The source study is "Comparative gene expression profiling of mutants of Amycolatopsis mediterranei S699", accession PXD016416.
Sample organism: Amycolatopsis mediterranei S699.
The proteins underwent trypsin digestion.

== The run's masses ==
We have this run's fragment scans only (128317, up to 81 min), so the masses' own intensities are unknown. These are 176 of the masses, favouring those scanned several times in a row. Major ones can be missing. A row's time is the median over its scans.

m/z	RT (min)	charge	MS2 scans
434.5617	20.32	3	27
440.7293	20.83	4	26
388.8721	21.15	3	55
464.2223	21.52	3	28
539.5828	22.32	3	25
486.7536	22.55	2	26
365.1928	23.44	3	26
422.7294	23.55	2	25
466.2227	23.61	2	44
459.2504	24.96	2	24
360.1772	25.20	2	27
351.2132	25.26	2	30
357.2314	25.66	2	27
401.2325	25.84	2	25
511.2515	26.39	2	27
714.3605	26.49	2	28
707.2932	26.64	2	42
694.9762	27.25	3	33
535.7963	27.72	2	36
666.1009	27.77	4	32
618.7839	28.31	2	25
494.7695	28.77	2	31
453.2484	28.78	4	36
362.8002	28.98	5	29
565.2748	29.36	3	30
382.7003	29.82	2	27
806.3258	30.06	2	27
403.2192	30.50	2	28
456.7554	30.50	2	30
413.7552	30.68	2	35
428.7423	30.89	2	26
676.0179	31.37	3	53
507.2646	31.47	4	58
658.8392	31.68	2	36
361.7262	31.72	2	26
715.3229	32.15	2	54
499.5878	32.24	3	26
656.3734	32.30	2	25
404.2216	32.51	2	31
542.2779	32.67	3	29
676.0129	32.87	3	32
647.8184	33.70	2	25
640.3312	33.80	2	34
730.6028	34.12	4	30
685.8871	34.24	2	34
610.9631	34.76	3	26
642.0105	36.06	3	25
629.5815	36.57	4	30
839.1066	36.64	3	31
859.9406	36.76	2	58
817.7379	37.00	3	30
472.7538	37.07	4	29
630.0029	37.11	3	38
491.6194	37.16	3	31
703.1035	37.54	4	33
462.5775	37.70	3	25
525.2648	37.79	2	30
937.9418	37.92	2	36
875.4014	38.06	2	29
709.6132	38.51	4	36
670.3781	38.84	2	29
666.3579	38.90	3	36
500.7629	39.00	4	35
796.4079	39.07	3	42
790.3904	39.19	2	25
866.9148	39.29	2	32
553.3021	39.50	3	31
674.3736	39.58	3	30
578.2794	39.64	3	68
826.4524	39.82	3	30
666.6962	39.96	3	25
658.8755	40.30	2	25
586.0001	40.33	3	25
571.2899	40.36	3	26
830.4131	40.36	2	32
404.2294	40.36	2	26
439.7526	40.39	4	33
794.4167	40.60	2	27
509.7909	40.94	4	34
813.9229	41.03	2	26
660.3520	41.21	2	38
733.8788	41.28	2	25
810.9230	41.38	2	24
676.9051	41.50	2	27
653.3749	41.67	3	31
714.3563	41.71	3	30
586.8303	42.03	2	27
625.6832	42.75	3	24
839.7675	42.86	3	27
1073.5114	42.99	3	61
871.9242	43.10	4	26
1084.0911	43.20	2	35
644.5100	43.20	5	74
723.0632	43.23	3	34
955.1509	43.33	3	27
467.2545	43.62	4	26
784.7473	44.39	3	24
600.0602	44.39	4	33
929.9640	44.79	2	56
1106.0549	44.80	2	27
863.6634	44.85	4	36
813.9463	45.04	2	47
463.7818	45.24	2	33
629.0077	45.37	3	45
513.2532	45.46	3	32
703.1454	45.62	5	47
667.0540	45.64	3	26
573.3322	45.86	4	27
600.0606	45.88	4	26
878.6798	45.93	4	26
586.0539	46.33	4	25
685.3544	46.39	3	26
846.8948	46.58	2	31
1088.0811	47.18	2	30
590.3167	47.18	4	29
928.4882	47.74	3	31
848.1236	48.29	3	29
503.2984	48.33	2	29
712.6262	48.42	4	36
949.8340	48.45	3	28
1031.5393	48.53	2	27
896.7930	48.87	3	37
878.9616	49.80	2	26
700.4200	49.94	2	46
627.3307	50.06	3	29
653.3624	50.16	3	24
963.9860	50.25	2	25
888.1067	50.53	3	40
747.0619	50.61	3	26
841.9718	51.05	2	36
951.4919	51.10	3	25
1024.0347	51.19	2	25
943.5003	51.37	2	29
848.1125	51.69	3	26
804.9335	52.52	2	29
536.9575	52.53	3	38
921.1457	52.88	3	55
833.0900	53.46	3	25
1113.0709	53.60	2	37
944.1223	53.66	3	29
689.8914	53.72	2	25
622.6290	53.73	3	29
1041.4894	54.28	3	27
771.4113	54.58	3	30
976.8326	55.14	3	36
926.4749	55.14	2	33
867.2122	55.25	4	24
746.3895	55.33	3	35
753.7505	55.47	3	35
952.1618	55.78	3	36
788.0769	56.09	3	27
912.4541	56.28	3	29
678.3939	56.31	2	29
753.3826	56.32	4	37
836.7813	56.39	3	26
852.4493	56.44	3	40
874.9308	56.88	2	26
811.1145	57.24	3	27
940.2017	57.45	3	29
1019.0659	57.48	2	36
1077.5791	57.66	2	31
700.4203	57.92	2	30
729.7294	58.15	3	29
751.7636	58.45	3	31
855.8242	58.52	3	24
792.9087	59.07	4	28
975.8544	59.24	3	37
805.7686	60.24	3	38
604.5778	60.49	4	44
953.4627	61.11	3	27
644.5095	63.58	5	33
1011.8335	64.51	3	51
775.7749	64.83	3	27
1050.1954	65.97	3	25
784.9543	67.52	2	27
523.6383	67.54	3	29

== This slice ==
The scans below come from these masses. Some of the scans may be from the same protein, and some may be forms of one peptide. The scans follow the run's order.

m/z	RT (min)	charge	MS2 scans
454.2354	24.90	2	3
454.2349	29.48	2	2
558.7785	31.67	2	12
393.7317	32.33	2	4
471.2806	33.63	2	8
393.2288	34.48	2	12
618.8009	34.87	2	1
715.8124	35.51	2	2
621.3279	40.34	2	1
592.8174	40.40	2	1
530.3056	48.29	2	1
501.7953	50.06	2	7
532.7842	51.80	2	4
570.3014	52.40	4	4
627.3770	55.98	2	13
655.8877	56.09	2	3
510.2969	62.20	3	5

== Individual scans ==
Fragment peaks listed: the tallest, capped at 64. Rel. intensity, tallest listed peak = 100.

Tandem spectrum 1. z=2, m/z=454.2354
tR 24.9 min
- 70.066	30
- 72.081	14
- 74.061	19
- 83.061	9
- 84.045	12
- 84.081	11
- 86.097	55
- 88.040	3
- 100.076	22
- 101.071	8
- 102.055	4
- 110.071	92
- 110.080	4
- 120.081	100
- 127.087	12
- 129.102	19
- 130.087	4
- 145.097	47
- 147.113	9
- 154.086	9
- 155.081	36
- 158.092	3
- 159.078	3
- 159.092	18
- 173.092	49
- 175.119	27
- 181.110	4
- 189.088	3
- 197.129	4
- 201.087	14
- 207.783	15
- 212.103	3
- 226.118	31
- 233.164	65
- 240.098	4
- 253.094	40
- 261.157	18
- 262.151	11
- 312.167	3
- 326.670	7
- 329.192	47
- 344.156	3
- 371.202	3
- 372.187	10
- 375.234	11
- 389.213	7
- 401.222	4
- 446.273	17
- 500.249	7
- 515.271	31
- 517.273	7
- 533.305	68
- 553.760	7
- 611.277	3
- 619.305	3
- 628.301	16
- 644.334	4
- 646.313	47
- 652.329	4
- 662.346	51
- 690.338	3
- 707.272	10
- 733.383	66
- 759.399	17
Fragment assignments: imm(E-H2O) 84.05 | imm(K-NH3) 84.08 | imm(L/I) 86.10 | imm(Q) 101.07 | imm(E) 102.06 | imm(F) 120.08 | y1-H2O 129.10 | y1-NH3 130.09 | y1 147.11 | a2 233.16 | b2 261.16 | y6-H2O²⁺ 371.20 | b3-H2O 372.19 | y3 389.21 | b4-H2O 500.25 | y4 517.27 | b5-H2O 628.30 | b5 646.31 | y6 759.40
Top candidate: FLEQQNK at M+1 90%
Source protein: Keratin, type II cytoskeletal 5 (KRT5, P13647, Homo sapiens) (or a close relative), a common contaminant
Probably mixed in: ATAESALSR (2+), giving b2 173.09 | y1 175.12 | y2 262.15 | y3 375.23 | y4 446.27 | y5 533.31 | y6 662.35 | y7 733.38

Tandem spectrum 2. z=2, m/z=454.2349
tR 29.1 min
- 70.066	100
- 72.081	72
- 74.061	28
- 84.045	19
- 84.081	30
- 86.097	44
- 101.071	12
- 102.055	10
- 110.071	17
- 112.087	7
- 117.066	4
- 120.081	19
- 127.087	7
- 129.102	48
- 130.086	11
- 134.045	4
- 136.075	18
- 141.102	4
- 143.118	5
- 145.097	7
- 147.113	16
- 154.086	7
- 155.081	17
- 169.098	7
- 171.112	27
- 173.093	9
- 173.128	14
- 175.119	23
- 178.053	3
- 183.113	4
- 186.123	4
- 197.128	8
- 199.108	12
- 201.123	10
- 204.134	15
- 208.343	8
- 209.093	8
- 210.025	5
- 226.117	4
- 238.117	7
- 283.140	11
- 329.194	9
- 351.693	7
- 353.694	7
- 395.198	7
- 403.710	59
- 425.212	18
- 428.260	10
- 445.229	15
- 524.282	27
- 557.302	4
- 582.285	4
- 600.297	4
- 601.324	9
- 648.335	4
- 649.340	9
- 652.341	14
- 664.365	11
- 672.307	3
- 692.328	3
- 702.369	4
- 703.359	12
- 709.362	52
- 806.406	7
Fragment assignments: imm(P) 70.07 | imm(V) 72.08 | a1 74.06 | imm(Q-NH3) 84.05 | imm(Q) 101.07 | imm(R-NH3) 112.09 | int PG-CO 127.09 | imm(Y) 136.08 | int PG 155.08 | a2 171.11 | y1 175.12 | b2 199.11 | b3-H2O 238.12 | int PGQ 283.14 | y7-NH3²⁺ 395.20 | y7²⁺ 403.71 | y3 425.21 | precursor-H2O²⁺ 445.23 | y4 524.28 | y5 652.34 | y6-NH3 692.33 | y6 709.36 | y7 806.41
Top candidate: TPGQVYSR 99%
Source protein: Two-component system response regulator (RAM_15325, A0A9R0NVU2)

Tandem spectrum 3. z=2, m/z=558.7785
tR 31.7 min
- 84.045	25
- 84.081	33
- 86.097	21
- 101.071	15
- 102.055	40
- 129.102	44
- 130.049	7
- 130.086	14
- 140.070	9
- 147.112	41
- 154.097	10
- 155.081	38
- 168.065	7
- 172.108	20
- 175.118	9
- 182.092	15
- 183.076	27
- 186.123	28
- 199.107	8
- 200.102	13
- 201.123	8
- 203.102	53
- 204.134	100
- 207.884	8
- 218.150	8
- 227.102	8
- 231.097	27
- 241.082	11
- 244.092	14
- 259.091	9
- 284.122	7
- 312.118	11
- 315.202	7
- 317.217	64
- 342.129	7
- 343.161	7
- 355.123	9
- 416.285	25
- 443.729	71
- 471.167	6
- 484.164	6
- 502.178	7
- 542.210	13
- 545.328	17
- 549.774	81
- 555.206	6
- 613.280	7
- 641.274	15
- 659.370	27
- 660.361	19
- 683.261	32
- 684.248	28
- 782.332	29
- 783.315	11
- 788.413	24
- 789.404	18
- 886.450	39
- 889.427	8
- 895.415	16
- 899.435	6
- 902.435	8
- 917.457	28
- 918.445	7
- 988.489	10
Fragment assignments: imm(E-H2O) 84.05 | imm(K-NH3) 84.08 | imm(L/I) 86.10 | a1 101.07 | imm(E) 102.06 | y1-H2O 129.10 | y1-NH3 130.09 | y1 147.11 | a2 172.11 | b2-H2O 182.09 | b2-NH3 183.08 | y2-H2O 186.12 | b2 200.10 | y2 204.13 | int EE-CO 231.10 | int EE-H2O 241.08 | int EN 244.09 | int EE 259.09 | b3-NH3 312.12 | y3 317.22 | int NEV 343.16 | y4 416.29 | int EENE 502.18 | y5 545.33 | precursor-H2O²⁺ 549.77 | b5-NH3 555.21 | y6 659.37 | b6-H2O 683.26 | b6-NH3 684.25 | b7-H2O 782.33 | b7-NH3 783.32 | y7 788.41 | b8-H2O 895.42 | y8 917.46 | y9 988.49
Top candidate: QAEENEVLGK 99%
Source protein: Integration host factor (RAM_14000, A0A9R0NVA5)

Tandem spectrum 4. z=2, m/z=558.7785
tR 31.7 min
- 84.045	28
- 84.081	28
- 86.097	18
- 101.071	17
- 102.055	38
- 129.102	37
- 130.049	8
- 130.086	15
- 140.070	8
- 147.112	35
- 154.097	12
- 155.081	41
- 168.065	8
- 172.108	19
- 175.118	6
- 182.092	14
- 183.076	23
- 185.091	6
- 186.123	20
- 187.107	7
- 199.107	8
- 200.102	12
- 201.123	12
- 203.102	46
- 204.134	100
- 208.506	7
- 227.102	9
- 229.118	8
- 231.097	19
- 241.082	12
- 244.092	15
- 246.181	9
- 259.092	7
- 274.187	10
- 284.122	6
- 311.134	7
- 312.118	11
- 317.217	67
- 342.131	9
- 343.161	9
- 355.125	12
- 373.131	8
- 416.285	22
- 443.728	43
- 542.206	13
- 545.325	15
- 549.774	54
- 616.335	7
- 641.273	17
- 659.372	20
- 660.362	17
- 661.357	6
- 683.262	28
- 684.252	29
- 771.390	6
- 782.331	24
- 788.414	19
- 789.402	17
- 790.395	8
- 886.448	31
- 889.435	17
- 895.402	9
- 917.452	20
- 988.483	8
The same precursor as scan 3 and at about the same time. Recurring here: that scan's y2, y3, y4, y5, y6, y7, y8 and y9.
Fragment assignments: imm(E-H2O) 84.05 | imm(K-NH3) 84.08 | imm(L/I) 86.10 | a1 101.07 | imm(E) 102.06 | y1-H2O 129.10 | y1-NH3 130.09 | y1 147.11 | a2 172.11 | b2-H2O 182.09 | b2-NH3 183.08 | y2-H2O 186.12 | y2-NH3 187.11 | b2 200.10 | int EV-CO 201.12 | y2 204.13 | int EV 229.12 | int EE-CO 231.10 | int EE-H2O 241.08 | int EN 244.09 | int EE 259.09 | b3-H2O 311.13 | b3-NH3 312.12 | y3 317.22 | int NEV 343.16 | int EEN-H2O 355.13 | int EEN 373.13 | y4 416.29 | y5 545.33 | precursor-H2O²⁺ 549.77 | y6 659.37 | b6-H2O 683.26 | y7-NH3 771.39 | b7-H2O 782.33 | y7 788.41 | y8 917.45 | y9 988.48
Top candidate: QAEENEVLGK 99%
Source protein: Integration host factor (RAM_14000, A0A9R0NVA5)

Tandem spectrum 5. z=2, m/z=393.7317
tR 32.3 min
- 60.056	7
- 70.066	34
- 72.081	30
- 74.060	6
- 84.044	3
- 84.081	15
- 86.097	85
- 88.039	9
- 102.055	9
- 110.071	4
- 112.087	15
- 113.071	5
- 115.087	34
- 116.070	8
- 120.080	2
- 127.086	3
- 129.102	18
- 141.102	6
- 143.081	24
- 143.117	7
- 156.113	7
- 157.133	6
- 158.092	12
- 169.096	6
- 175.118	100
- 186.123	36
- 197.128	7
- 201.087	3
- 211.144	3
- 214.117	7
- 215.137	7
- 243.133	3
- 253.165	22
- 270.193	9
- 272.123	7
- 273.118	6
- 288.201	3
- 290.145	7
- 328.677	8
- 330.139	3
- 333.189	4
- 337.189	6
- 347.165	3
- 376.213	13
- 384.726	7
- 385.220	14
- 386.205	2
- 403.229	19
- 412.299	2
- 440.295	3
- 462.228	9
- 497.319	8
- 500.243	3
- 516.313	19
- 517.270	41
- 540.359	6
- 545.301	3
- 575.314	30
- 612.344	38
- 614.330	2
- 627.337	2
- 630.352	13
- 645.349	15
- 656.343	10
Fragment assignments: imm(L/I) 86.10 | imm(D) 88.04 | imm(R-NH3) 112.09 | y1-NH3 158.09 | y1 175.12 | b2-NH3 253.17 | b2 270.19 | y2-NH3 273.12 | y2 290.15 | y6-NH3²⁺ 328.68 | y3-NH3 330.14 | y6²⁺ 337.19 | y3 347.17 | precursor-H2O²⁺ 384.73 | precursor-NH3²⁺ 385.22 | a4 412.30 | b4 440.30 | b5 497.32 | y5-NH3 500.24 | y5 517.27 | b6 612.34 | y6-NH3 656.34
Top candidate: LRGLGDR 95%
Source protein: Integration host factor (RAM_14000, A0A9R0NVA5)

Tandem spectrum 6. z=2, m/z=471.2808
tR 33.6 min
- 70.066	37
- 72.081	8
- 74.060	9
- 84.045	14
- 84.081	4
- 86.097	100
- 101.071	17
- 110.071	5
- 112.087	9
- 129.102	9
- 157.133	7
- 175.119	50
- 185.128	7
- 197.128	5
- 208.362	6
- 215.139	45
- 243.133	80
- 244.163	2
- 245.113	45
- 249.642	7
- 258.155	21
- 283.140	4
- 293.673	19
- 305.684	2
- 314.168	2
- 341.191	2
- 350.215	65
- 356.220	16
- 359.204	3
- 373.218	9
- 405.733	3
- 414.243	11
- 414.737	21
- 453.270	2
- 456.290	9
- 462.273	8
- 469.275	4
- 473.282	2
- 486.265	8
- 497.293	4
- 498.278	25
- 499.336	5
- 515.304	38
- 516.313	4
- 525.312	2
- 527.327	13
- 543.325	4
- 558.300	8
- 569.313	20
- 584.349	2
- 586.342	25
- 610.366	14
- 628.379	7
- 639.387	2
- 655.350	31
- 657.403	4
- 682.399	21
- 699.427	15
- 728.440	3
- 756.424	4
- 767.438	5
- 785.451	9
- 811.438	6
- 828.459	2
Fragment assignments: imm(P) 70.07 | imm(E-H2O) 84.05 | imm(L/I) 86.10 | imm(R-NH3) 112.09 | int IA-CO 157.13 | y1 175.12 | int IA 185.13 | a2 215.14 | b2 243.13 | y4-NH3²⁺ 249.64 | y4²⁺ 258.16 | y5²⁺ 293.67 | int EIA 314.17 | int PSR 341.19 | y6²⁺ 350.22 | b3 356.22 | y7-H2O²⁺ 405.73 | y7²⁺ 414.74 | precursor-H2O²⁺ 462.27 | y4-H2O 497.29 | y4-NH3 498.28 | y4 515.30 | y5-NH3 569.31 | y5 586.34 | y6-NH3 682.40 | y6 699.43 | b7 767.44 | y7-NH3 811.44 | y7 828.46
Top candidate: LEIAPSRR 99%
Source protein: Integration host factor (RAM_14000, A0A9R0NVA5)

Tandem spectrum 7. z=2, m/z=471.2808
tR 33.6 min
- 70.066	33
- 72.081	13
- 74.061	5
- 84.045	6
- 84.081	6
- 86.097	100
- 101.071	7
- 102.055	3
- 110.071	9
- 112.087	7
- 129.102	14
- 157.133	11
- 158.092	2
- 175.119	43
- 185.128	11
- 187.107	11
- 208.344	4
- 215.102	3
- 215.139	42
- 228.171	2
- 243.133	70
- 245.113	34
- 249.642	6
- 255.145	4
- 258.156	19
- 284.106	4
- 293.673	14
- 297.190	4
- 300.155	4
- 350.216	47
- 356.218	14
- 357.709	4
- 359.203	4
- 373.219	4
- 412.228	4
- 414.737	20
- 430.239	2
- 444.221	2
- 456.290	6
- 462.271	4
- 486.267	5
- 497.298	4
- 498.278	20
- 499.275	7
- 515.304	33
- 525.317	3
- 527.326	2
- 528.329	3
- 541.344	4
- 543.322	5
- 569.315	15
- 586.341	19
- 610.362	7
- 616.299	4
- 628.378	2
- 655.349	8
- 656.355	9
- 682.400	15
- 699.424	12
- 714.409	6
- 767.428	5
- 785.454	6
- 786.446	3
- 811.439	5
Same precursor as scan 6 and at about the same time. Shared peaks include scan 6's y1, y4, y4²⁺, y5, y5²⁺, y6, y6²⁺ and y7²⁺.
Fragment assignments: imm(P) 70.07 | imm(E-H2O) 84.05 | imm(L/I) 86.10 | imm(E) 102.06 | imm(R-NH3) 112.09 | int IA-CO 157.13 | y1-NH3 158.09 | y1 175.12 | int IA 185.13 | a2 215.14 | b2 243.13 | y4-NH3²⁺ 249.64 | y4²⁺ 258.16 | y5²⁺ 293.67 | y6²⁺ 350.22 | b3 356.22 | int APSR 412.23 | y7²⁺ 414.74 | precursor-H2O²⁺ 462.27 | y4-H2O 497.30 | y4-NH3 498.28 | y4 515.30 | y5-NH3 569.32 | y5 586.34 | y6-NH3 682.40 | y6 699.42 | y7-NH3 811.44
Top candidate: LEIAPSRR 99%
Source protein: Integration host factor (RAM_14000, A0A9R0NVA5)

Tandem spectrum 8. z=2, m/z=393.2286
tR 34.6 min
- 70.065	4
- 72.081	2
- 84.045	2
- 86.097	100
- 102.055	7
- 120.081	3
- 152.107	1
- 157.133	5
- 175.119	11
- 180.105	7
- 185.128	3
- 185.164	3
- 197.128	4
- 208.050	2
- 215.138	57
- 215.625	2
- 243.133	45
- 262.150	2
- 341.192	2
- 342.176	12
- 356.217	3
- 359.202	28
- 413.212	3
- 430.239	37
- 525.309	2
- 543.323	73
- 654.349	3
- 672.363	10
Relative to scan 6, this peptide measures about 156.10 Da lighter. The peaks in common include scan 6's b2, b3 and y1. Shifted by that mass, divided by the ion's charge: that scan's y4 to 359.20 (y3 here), y5 to 430.24 (y4 here), y5²⁺ to 215.63 (y4²⁺ here), y6 to 543.32 (y5 here), y7 to 672.36 (y6 here).
Fragment assignments: imm(P) 70.07 | imm(E-H2O) 84.05 | imm(L/I) 86.10 | imm(E) 102.06 | int IA-CO 157.13 | y1 175.12 | int IA 185.13 | a2 215.14 | y4²⁺ 215.63 | b2 243.13 | y2 262.15 | y3-H2O 341.19 | y3-NH3 342.18 | b3 356.22 | y3 359.20 | y4-NH3 413.21 | y4 430.24 | y5-H2O 525.31 | y5 543.32 | y6-H2O 654.35 | y6 672.36
Top candidate: LEIAPSR 99%
Source protein: Integration host factor (RAM_14000, A0A9R0NVA5)

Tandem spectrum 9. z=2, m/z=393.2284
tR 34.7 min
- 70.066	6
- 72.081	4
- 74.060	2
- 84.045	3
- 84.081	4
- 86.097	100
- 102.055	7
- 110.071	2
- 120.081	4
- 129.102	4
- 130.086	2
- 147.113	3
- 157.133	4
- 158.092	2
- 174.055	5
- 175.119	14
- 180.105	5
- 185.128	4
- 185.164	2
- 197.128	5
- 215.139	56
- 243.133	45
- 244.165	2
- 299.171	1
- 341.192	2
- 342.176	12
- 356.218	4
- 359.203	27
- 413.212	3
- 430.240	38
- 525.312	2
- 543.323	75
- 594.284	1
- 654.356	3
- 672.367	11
Same precursor as scan 8 and at about the same time. The peaks in common include that scan's b2, b3, y1, y3, y4, y5 and y6.
Fragment assignments: imm(P) 70.07 | imm(E-H2O) 84.05 | imm(L/I) 86.10 | imm(E) 102.06 | int IA-CO 157.13 | y1-NH3 158.09 | y1 175.12 | int IA 185.13 | a2 215.14 | b2 243.13 | y3-H2O 341.19 | y3-NH3 342.18 | b3 356.22 | y3 359.20 | y4-NH3 413.21 | y4 430.24 | y5-H2O 525.31 | y5 543.32 | y6-H2O 654.36 | y6 672.37
Top candidate: LEIAPSR 99%
Source protein: Integration host factor (RAM_14000, A0A9R0NVA5)

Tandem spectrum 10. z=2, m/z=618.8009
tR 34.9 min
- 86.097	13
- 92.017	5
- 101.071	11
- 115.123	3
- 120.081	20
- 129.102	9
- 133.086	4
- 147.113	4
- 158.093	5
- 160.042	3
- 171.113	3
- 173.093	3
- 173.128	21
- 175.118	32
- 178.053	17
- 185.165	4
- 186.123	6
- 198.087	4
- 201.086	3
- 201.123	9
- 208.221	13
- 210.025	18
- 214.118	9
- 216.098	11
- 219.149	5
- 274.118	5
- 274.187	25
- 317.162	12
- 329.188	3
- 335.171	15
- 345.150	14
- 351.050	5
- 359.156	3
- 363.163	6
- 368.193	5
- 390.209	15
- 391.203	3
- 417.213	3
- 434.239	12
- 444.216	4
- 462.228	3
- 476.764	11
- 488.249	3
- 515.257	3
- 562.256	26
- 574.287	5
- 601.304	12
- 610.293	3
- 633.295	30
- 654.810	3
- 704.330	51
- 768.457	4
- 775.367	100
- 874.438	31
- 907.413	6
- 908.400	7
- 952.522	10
Fragment assignments: a2 101.07 | imm(F) 120.08 | y1-NH3 158.09 | int VA 171.11 | y1 175.12 | b3-H2O 198.09 | int AAA 214.12 | b3 216.10 | a4 335.17 | b4-H2O 345.15 | b4 363.16 | y3 390.21 | a5 434.24 | b5-H2O 444.22 | b5 462.23 | b6-H2O 515.26 | y5 562.26 | precursor-NH3²⁺ 610.29 | y6 633.30 | y7 704.33 | y8 775.37 | y9 874.44
Top candidate: AGSFVAAAGDQSR 99%
Source protein: GntR family transcriptional regulator (RAM_05185, A0A9R0NRY4)

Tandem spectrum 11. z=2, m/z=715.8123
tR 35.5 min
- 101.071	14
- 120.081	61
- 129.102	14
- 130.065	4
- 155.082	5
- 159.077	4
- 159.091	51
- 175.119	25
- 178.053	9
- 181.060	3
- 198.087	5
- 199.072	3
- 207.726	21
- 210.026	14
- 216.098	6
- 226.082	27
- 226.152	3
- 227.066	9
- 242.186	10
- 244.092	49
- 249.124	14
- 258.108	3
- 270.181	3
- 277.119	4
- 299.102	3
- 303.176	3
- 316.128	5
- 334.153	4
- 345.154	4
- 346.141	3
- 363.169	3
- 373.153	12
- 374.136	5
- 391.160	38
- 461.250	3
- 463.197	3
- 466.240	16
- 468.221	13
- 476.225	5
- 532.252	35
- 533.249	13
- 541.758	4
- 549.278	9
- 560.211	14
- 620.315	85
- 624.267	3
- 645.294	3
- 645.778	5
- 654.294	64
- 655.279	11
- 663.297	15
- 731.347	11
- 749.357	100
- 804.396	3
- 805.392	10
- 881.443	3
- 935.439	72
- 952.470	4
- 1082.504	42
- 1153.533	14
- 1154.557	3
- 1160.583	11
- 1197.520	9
Fragment assignments: nothing assigned
Top candidate: no peptide assigned

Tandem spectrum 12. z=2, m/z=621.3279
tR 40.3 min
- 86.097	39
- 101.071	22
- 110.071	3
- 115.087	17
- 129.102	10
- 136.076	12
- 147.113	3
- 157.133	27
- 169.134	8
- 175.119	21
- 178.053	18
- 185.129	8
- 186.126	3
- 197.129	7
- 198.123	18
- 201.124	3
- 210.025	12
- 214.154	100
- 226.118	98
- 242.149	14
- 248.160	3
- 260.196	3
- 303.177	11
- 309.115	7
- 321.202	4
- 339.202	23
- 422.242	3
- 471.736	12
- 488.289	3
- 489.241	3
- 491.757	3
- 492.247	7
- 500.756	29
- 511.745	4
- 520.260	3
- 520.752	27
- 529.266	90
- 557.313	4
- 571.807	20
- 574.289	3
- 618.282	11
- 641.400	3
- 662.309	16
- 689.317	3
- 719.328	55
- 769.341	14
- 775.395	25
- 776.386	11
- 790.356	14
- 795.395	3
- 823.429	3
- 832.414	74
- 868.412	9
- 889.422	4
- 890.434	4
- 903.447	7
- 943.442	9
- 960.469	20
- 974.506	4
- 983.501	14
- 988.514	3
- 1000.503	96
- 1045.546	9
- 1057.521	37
Fragment assignments: imm(L/I) 86.10 | imm(Q) 101.07 | a2 157.13 | y1 175.12 | b2 185.13 | y2 303.18 | int LPQ 339.20 | y7-H2O²⁺ 471.74 | y3 489.24 | y8-H2O²⁺ 520.26 | y8-NH3²⁺ 520.75 | y8²⁺ 529.27 | y4 618.28 | y5 719.33 | y6 832.41 | y7-NH3 943.44 | y7 960.47 | y8 1057.52
Top candidate: ALPQLTEE(cam)QR 70%; else something else 30%
Source protein: Integration host factor (RAM_14000, A0A9R0NVA5), if the peptide is right

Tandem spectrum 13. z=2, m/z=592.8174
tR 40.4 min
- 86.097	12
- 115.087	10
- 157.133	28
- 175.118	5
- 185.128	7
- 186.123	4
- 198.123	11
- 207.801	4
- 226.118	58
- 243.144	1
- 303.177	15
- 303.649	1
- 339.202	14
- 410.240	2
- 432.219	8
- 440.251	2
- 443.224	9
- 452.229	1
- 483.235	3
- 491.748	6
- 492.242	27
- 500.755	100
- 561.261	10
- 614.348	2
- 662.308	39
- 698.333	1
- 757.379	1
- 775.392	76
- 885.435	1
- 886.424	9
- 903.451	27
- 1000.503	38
Fragment assignments: imm(L/I) 86.10 | a2 157.13 | y1 175.12 | b2 185.13 | int PQ-CO 198.12 | int PQ 226.12 | y2 303.18 | int LPQ 339.20 | b4 410.24 | y3 432.22 | int PQLT 440.25 | y7-H2O²⁺ 443.22 | y7²⁺ 452.23 | y8-H2O²⁺ 491.75 | y8-NH3²⁺ 492.24 | y8²⁺ 500.76 | y4 561.26 | y5 662.31 | int PQLTEE 698.33 | y6-H2O 757.38 | y6 775.39 | y7-H2O 885.44 | y7-NH3 886.42 | y7 903.45 | y8 1000.50
Top candidate: ALPQLTEEQR 99%
Source protein: Integration host factor (RAM_14000, A0A9R0NVA5)

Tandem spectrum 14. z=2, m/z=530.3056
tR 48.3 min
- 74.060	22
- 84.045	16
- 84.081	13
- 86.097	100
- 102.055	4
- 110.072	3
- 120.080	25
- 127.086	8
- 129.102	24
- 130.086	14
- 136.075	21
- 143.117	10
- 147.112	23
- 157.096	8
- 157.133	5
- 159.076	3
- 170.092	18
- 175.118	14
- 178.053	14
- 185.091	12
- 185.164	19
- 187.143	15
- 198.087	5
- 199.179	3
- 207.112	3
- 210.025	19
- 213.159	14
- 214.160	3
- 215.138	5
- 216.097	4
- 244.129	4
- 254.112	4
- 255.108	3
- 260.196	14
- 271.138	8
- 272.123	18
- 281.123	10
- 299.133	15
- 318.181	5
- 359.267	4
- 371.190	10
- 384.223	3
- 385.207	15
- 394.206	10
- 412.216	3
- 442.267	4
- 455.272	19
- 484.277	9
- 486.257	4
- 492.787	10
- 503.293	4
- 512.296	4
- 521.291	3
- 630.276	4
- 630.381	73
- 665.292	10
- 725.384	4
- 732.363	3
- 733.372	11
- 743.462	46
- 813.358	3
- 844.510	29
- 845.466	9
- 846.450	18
Fragment assignments: imm(T) 74.06 | imm(K-NH3) 84.08 | imm(L/I) 86.10 | y1-H2O 129.10 | y1-NH3 130.09 | y1 147.11 | int GT 159.08 | int LV-CO 185.16 | int TL-CO 187.14 | b3-H2O 198.09 | int LV 213.16 | int TL 215.14 | b3 216.10 | int VD(cam)-CO 244.13 | y2 260.20 | int VD(cam) 272.12 | b4-H2O 299.13 | y3 359.27 | int VD(cam)V 371.19 | int LVD(cam) 385.21 | b5-H2O 412.22 | int LVD(cam)V 484.28 | int TLVD(cam) 486.26 | y9-H2O²⁺ 492.79 | y5 630.38 | y6 743.46 | y7 844.51
Top candidate: GGTTLVD(cam)VLK 75%; else something else 25%
Source protein: Integration host factor (RAM_14000, A0A9R0NVA5), if the peptide is right

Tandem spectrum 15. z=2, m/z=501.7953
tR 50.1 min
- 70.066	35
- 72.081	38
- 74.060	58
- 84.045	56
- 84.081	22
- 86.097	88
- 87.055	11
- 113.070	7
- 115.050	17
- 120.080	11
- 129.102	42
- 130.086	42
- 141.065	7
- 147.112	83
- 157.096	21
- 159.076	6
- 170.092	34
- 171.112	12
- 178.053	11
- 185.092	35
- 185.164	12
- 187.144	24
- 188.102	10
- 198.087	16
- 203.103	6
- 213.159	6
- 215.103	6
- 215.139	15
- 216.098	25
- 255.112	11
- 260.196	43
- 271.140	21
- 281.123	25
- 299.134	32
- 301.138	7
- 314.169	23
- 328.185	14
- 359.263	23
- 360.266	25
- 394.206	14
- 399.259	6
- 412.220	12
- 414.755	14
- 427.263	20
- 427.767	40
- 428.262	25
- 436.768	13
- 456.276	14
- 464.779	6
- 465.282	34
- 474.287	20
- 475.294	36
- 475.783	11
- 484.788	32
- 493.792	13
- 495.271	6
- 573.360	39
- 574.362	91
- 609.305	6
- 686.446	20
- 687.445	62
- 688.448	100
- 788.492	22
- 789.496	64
Fragment assignments: imm(V) 72.08 | imm(T) 74.06 | imm(K-NH3) 84.08 | imm(L/I) 86.10 | a2 87.06 | b2 115.05 | y1-H2O 129.10 | y1-NH3 130.09 | y1 147.11 | a3 188.10 | b3-H2O 198.09 | b3 216.10 | y2 260.20 | b4-H2O 299.13 | int VDV 314.17 | int LVD 328.19 | y3 359.26 | b5-H2O 412.22 | y4-H2O 456.28 | y4 474.29 | y5 573.36 | y6 686.45
Top candidate: GGTTLVDVLK 99%
Source protein: Integration host factor (RAM_14000, A0A9R0NVA5)

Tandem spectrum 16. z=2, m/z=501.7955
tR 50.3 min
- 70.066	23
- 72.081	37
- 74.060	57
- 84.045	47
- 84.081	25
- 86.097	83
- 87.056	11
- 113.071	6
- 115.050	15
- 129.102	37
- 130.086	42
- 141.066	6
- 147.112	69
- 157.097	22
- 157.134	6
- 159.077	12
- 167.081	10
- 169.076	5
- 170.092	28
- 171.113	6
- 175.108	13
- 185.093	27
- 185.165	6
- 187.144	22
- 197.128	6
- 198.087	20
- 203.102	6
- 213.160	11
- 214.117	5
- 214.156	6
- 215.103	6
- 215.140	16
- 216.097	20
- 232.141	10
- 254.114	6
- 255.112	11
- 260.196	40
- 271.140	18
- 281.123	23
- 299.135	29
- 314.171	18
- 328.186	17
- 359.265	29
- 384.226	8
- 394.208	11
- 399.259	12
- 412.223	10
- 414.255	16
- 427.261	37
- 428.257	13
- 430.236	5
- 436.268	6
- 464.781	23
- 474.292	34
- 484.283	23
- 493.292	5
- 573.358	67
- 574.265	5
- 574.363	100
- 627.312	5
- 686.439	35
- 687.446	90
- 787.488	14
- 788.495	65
Same precursor as scan 15 and at about the same time. The peaks in common include scan 15's b2, b3, y1, y2, y3, y4, y5 and y6.
Fragment assignments: imm(V) 72.08 | imm(T) 74.06 | imm(K-NH3) 84.08 | imm(L/I) 86.10 | a2 87.06 | b2 115.05 | y1-H2O 129.10 | y1-NH3 130.09 | y1 147.11 | b3-H2O 198.09 | b3 216.10 | y2 260.20 | b4-H2O 299.14 | int VDV 314.17 | int LVD 328.19 | y3 359.27 | b5-H2O 412.22 | y4 474.29 | y5 573.36 | y6 686.44 | y7 787.49
Top candidate: GGTTLVDVLK 99%
Source protein: Integration host factor (RAM_14000, A0A9R0NVA5)

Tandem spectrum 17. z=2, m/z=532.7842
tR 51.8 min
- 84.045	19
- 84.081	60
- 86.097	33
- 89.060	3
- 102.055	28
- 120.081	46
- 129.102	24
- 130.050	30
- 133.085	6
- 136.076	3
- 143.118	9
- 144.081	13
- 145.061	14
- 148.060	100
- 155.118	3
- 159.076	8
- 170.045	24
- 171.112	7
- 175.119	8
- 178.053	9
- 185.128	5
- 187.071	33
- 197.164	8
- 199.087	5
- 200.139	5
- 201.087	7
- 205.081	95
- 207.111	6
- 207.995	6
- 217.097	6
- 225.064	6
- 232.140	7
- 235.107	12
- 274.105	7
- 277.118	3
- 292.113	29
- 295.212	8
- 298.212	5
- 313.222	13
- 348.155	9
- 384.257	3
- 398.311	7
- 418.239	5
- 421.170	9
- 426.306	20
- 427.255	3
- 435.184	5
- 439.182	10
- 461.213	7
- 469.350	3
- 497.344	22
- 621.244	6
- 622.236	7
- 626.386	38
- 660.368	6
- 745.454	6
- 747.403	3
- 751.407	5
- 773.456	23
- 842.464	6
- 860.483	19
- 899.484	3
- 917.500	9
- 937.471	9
Fragment assignments: imm(E-H2O) 84.05 | imm(K-NH3) 84.08 | imm(L/I) 86.10 | imm(E) 102.06 | imm(F) 120.08 | y1-H2O 130.05 | int SG 145.06 | y1 148.06 | int AL 185.13 | y2-H2O 187.07 | b2 200.14 | int AE 201.09 | y2 205.08 | int FS-CO 207.11 | int FS-H2O 217.10 | int FS 235.11 | y3-H2O 274.11 | int EF 277.12 | y3 292.11 | b3-H2O 295.21 | int ALL 298.21 | b3 313.22 | int AEF 348.16 | a4 398.31 | y4-H2O 421.17 | b4 426.31 | int LLAE 427.26 | int AEFS 435.18 | y4 439.18 | a5 469.35 | b5 497.34 | y6-H2O 621.24 | b6 626.39 | a7 745.45 | b7 773.46 | b8 860.48 | b9 917.50
Top candidate: KALLAEFSGE 99%
Source protein: Integration host factor (RAM_14000, A0A9R0NVA5)
Probably mixed in: VAVDFKADYGIGSVR (3+), giving b2 171.11 | y1 175.12 | y4 418.24 | b6 660.37 | y7 751.41 | y9 937.47

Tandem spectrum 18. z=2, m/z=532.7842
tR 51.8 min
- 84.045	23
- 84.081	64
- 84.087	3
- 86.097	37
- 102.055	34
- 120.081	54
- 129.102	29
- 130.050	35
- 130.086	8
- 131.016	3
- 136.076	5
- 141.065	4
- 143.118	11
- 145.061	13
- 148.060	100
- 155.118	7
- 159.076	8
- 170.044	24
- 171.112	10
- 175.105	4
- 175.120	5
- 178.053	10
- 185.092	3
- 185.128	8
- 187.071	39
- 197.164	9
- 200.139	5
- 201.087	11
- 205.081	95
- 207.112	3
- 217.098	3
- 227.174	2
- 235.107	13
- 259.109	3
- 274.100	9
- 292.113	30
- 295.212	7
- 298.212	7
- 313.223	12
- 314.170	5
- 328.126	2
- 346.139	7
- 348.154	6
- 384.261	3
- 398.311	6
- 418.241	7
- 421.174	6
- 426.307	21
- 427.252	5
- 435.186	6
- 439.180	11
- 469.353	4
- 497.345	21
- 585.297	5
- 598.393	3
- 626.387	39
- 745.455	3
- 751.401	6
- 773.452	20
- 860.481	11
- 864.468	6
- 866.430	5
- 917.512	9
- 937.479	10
The same precursor as scan 17 and at about the same time. The peaks in common include scan 17's b6, b7, b8, b9, y1, y2, y3 and y4.
Fragment assignments: imm(E-H2O) 84.05 | imm(K-NH3) 84.08 | imm(L/I) 86.10 | imm(E) 102.06 | imm(F) 120.08 | y1-H2O 130.05 | int SG 145.06 | y1 148.06 | int AL 185.13 | y2-H2O 187.07 | b2 200.14 | int AE 201.09 | y2 205.08 | int FS-CO 207.11 | int FS-H2O 217.10 | int LL 227.17 | int FS 235.11 | y3-H2O 274.10 | y3 292.11 | b3-H2O 295.21 | int ALL 298.21 | b3 313.22 | int LAE 314.17 | int AEF 348.15 | a4 398.31 | y4-H2O 421.17 | b4 426.31 | int LLAE 427.25 | int AEFS 435.19 | y4 439.18 | b5 497.35 | a6 598.39 | b6 626.39 | a7 745.46 | b7 773.45 | b8 860.48 | b9 917.51
Top candidate: KALLAEFSGE 99%
Source protein: Integration host factor (RAM_14000, A0A9R0NVA5)

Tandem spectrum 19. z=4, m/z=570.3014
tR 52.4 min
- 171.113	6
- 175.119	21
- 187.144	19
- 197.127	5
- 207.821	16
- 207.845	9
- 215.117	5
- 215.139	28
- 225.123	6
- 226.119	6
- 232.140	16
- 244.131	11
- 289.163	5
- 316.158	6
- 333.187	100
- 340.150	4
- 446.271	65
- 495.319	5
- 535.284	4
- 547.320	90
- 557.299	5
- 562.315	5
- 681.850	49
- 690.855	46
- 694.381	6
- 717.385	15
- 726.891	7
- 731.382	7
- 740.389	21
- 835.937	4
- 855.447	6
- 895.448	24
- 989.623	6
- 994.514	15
Fragment assignments: nothing assigned
Top candidate: unidentified

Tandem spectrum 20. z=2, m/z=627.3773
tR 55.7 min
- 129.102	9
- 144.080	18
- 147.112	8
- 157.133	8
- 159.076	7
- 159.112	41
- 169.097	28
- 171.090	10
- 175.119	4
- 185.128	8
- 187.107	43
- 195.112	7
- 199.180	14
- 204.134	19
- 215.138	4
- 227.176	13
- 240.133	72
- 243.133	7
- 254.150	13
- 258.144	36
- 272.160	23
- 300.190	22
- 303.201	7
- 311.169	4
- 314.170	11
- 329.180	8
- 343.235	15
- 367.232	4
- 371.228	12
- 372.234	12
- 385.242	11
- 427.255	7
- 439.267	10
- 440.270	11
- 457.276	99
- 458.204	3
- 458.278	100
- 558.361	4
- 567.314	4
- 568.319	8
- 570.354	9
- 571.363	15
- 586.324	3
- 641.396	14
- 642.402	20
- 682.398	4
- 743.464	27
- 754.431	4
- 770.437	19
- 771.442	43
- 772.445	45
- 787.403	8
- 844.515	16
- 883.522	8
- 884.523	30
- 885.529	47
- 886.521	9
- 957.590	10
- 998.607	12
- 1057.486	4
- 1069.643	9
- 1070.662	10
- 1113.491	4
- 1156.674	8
Fragment assignments: y1-H2O 129.10 | y1 147.11 | a2 159.11 | b2-H2O 169.10 | b2 187.11 | y2 204.13 | b3-H2O 240.13 | int PGV 254.15 | b3 258.14 | int SAL 272.16 | y3 303.20 | int PGVG 311.17 | int LEA 314.17 | a4 343.24 | int LPGV 367.23 | b4 371.23 | int SALL 385.24 | int ALLE 427.26 | y5 457.28 | y6 570.35 | y7 641.40 | y8 770.44 | y9 883.52
Top candidate: VSALLEALPGVGK 99%
Source protein: Integration host factor (RAM_14000, A0A9R0NVA5)

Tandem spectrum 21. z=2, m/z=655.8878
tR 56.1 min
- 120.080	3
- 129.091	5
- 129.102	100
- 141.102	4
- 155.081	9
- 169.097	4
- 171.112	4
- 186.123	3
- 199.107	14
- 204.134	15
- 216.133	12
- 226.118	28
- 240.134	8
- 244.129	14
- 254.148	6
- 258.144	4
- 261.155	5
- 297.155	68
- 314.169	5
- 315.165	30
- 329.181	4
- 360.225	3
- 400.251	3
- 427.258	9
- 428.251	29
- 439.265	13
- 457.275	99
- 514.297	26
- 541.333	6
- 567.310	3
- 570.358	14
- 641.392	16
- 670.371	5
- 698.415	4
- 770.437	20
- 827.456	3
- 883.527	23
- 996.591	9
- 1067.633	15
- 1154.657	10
Relative to scan 20, this peptide measures about 57.02 Da heavier. The peaks in common include that scan's y2, y5, y6, y7, y8 and y9. Shifted by that mass: that scan's b2 to 244.13, b3 to 315.17, b4 to 428.25, y3 to 360.23 (y4 here).
Fragment assignments: a1 129.10 | int PG 155.08 | y2-H2O 186.12 | y2 204.13 | a2 216.13 | b2-H2O 226.12 | b2 244.13 | int PGV 254.15 | b3-H2O 297.16 | int LEA 314.17 | b3 315.17 | y4 360.23 | a4 400.25 | b4 428.25 | y5 457.28 | b5 541.33 | y6 570.36 | y7 641.39 | b6 670.37 | y8 770.44 | y9 883.53 | y10 996.59 | y11 1067.63 | y12 1154.66
Top candidate: (cam)-VSALLEALPGVGK 85%; else something else 15%
Source protein: Integration host factor (RAM_14000, A0A9R0NVA5)

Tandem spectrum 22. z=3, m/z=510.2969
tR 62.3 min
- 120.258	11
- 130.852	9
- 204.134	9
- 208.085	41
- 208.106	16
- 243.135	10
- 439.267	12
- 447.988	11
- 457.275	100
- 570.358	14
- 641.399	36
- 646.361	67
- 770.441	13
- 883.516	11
Against scan 21, this peptide measures about 218.11 Da heavier. The peaks in common include scan 21's y2, y5, y6, y7, y8 and y9. Moved by the same mass: that scan's b4 to 646.36 (b6 here).
Fragment assignments: y2 204.13 | int LE 243.14 | y5 457.28 | y6 570.36 | y7 641.40 | b6 646.36 | y8 770.44 | y9 883.52
Top candidate: M(ox)KVSALLEALPGVGK 90%
Source protein: Integration host factor (RAM_14000, A0A9R0NVA5)

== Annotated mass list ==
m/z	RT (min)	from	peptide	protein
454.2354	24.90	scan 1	FLEQQNK at M+1	KRT5 of Homo sapiens (or a close relative), a contaminant
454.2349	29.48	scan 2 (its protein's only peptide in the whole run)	TPGQVYSR	Two-component system response regulator (A0A9R0NVU2) (rests on one peptide)
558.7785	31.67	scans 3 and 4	QAEENEVLGK	Integration host factor (A0A9R0NVA5)
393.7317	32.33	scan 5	LRGLGDR	Integration host factor (A0A9R0NVA5)
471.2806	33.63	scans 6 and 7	LEIAPSRR	Integration host factor (A0A9R0NVA5)
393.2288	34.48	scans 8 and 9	LEIAPSR	Integration host factor (A0A9R0NVA5)
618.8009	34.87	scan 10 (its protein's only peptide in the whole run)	AGSFVAAAGDQSR	GntR family transcriptional regulator (A0A9R0NRY4) (rests on one peptide)
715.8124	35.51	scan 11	unassigned	-
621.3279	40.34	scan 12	ALPQLTEE(cam)QR (uncertain)	Integration host factor (A0A9R0NVA5), if the peptide is right
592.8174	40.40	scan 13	ALPQLTEEQR	Integration host factor (A0A9R0NVA5)
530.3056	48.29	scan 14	GGTTLVD(cam)VLK (uncertain)	Integration host factor (A0A9R0NVA5), if the peptide is right
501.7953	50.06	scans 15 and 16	GGTTLVDVLK	Integration host factor (A0A9R0NVA5)
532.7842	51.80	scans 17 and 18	KALLAEFSGE	Integration host factor (A0A9R0NVA5)
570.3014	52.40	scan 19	unassigned	-
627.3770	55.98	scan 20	VSALLEALPGVGK	Integration host factor (A0A9R0NVA5)
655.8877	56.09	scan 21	(cam)-VSALLEALPGVGK	Integration host factor (A0A9R0NVA5)
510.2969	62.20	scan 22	M(ox)KVSALLEALPGVGK	Integration host factor (A0A9R0NVA5)

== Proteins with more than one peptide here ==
- Scans 3, 4, 5, 6, 7, 8, 9, 13, 15, 16, 17, 18, 20, 21 and 22: 9 peptides of Integration host factor (RAM_14000, A0A9R0NVA5). These scans cover residues 2-11, 35-69, 79-93 and 96-105 of its 105 residues. Scans 12 and 14 may belong here too.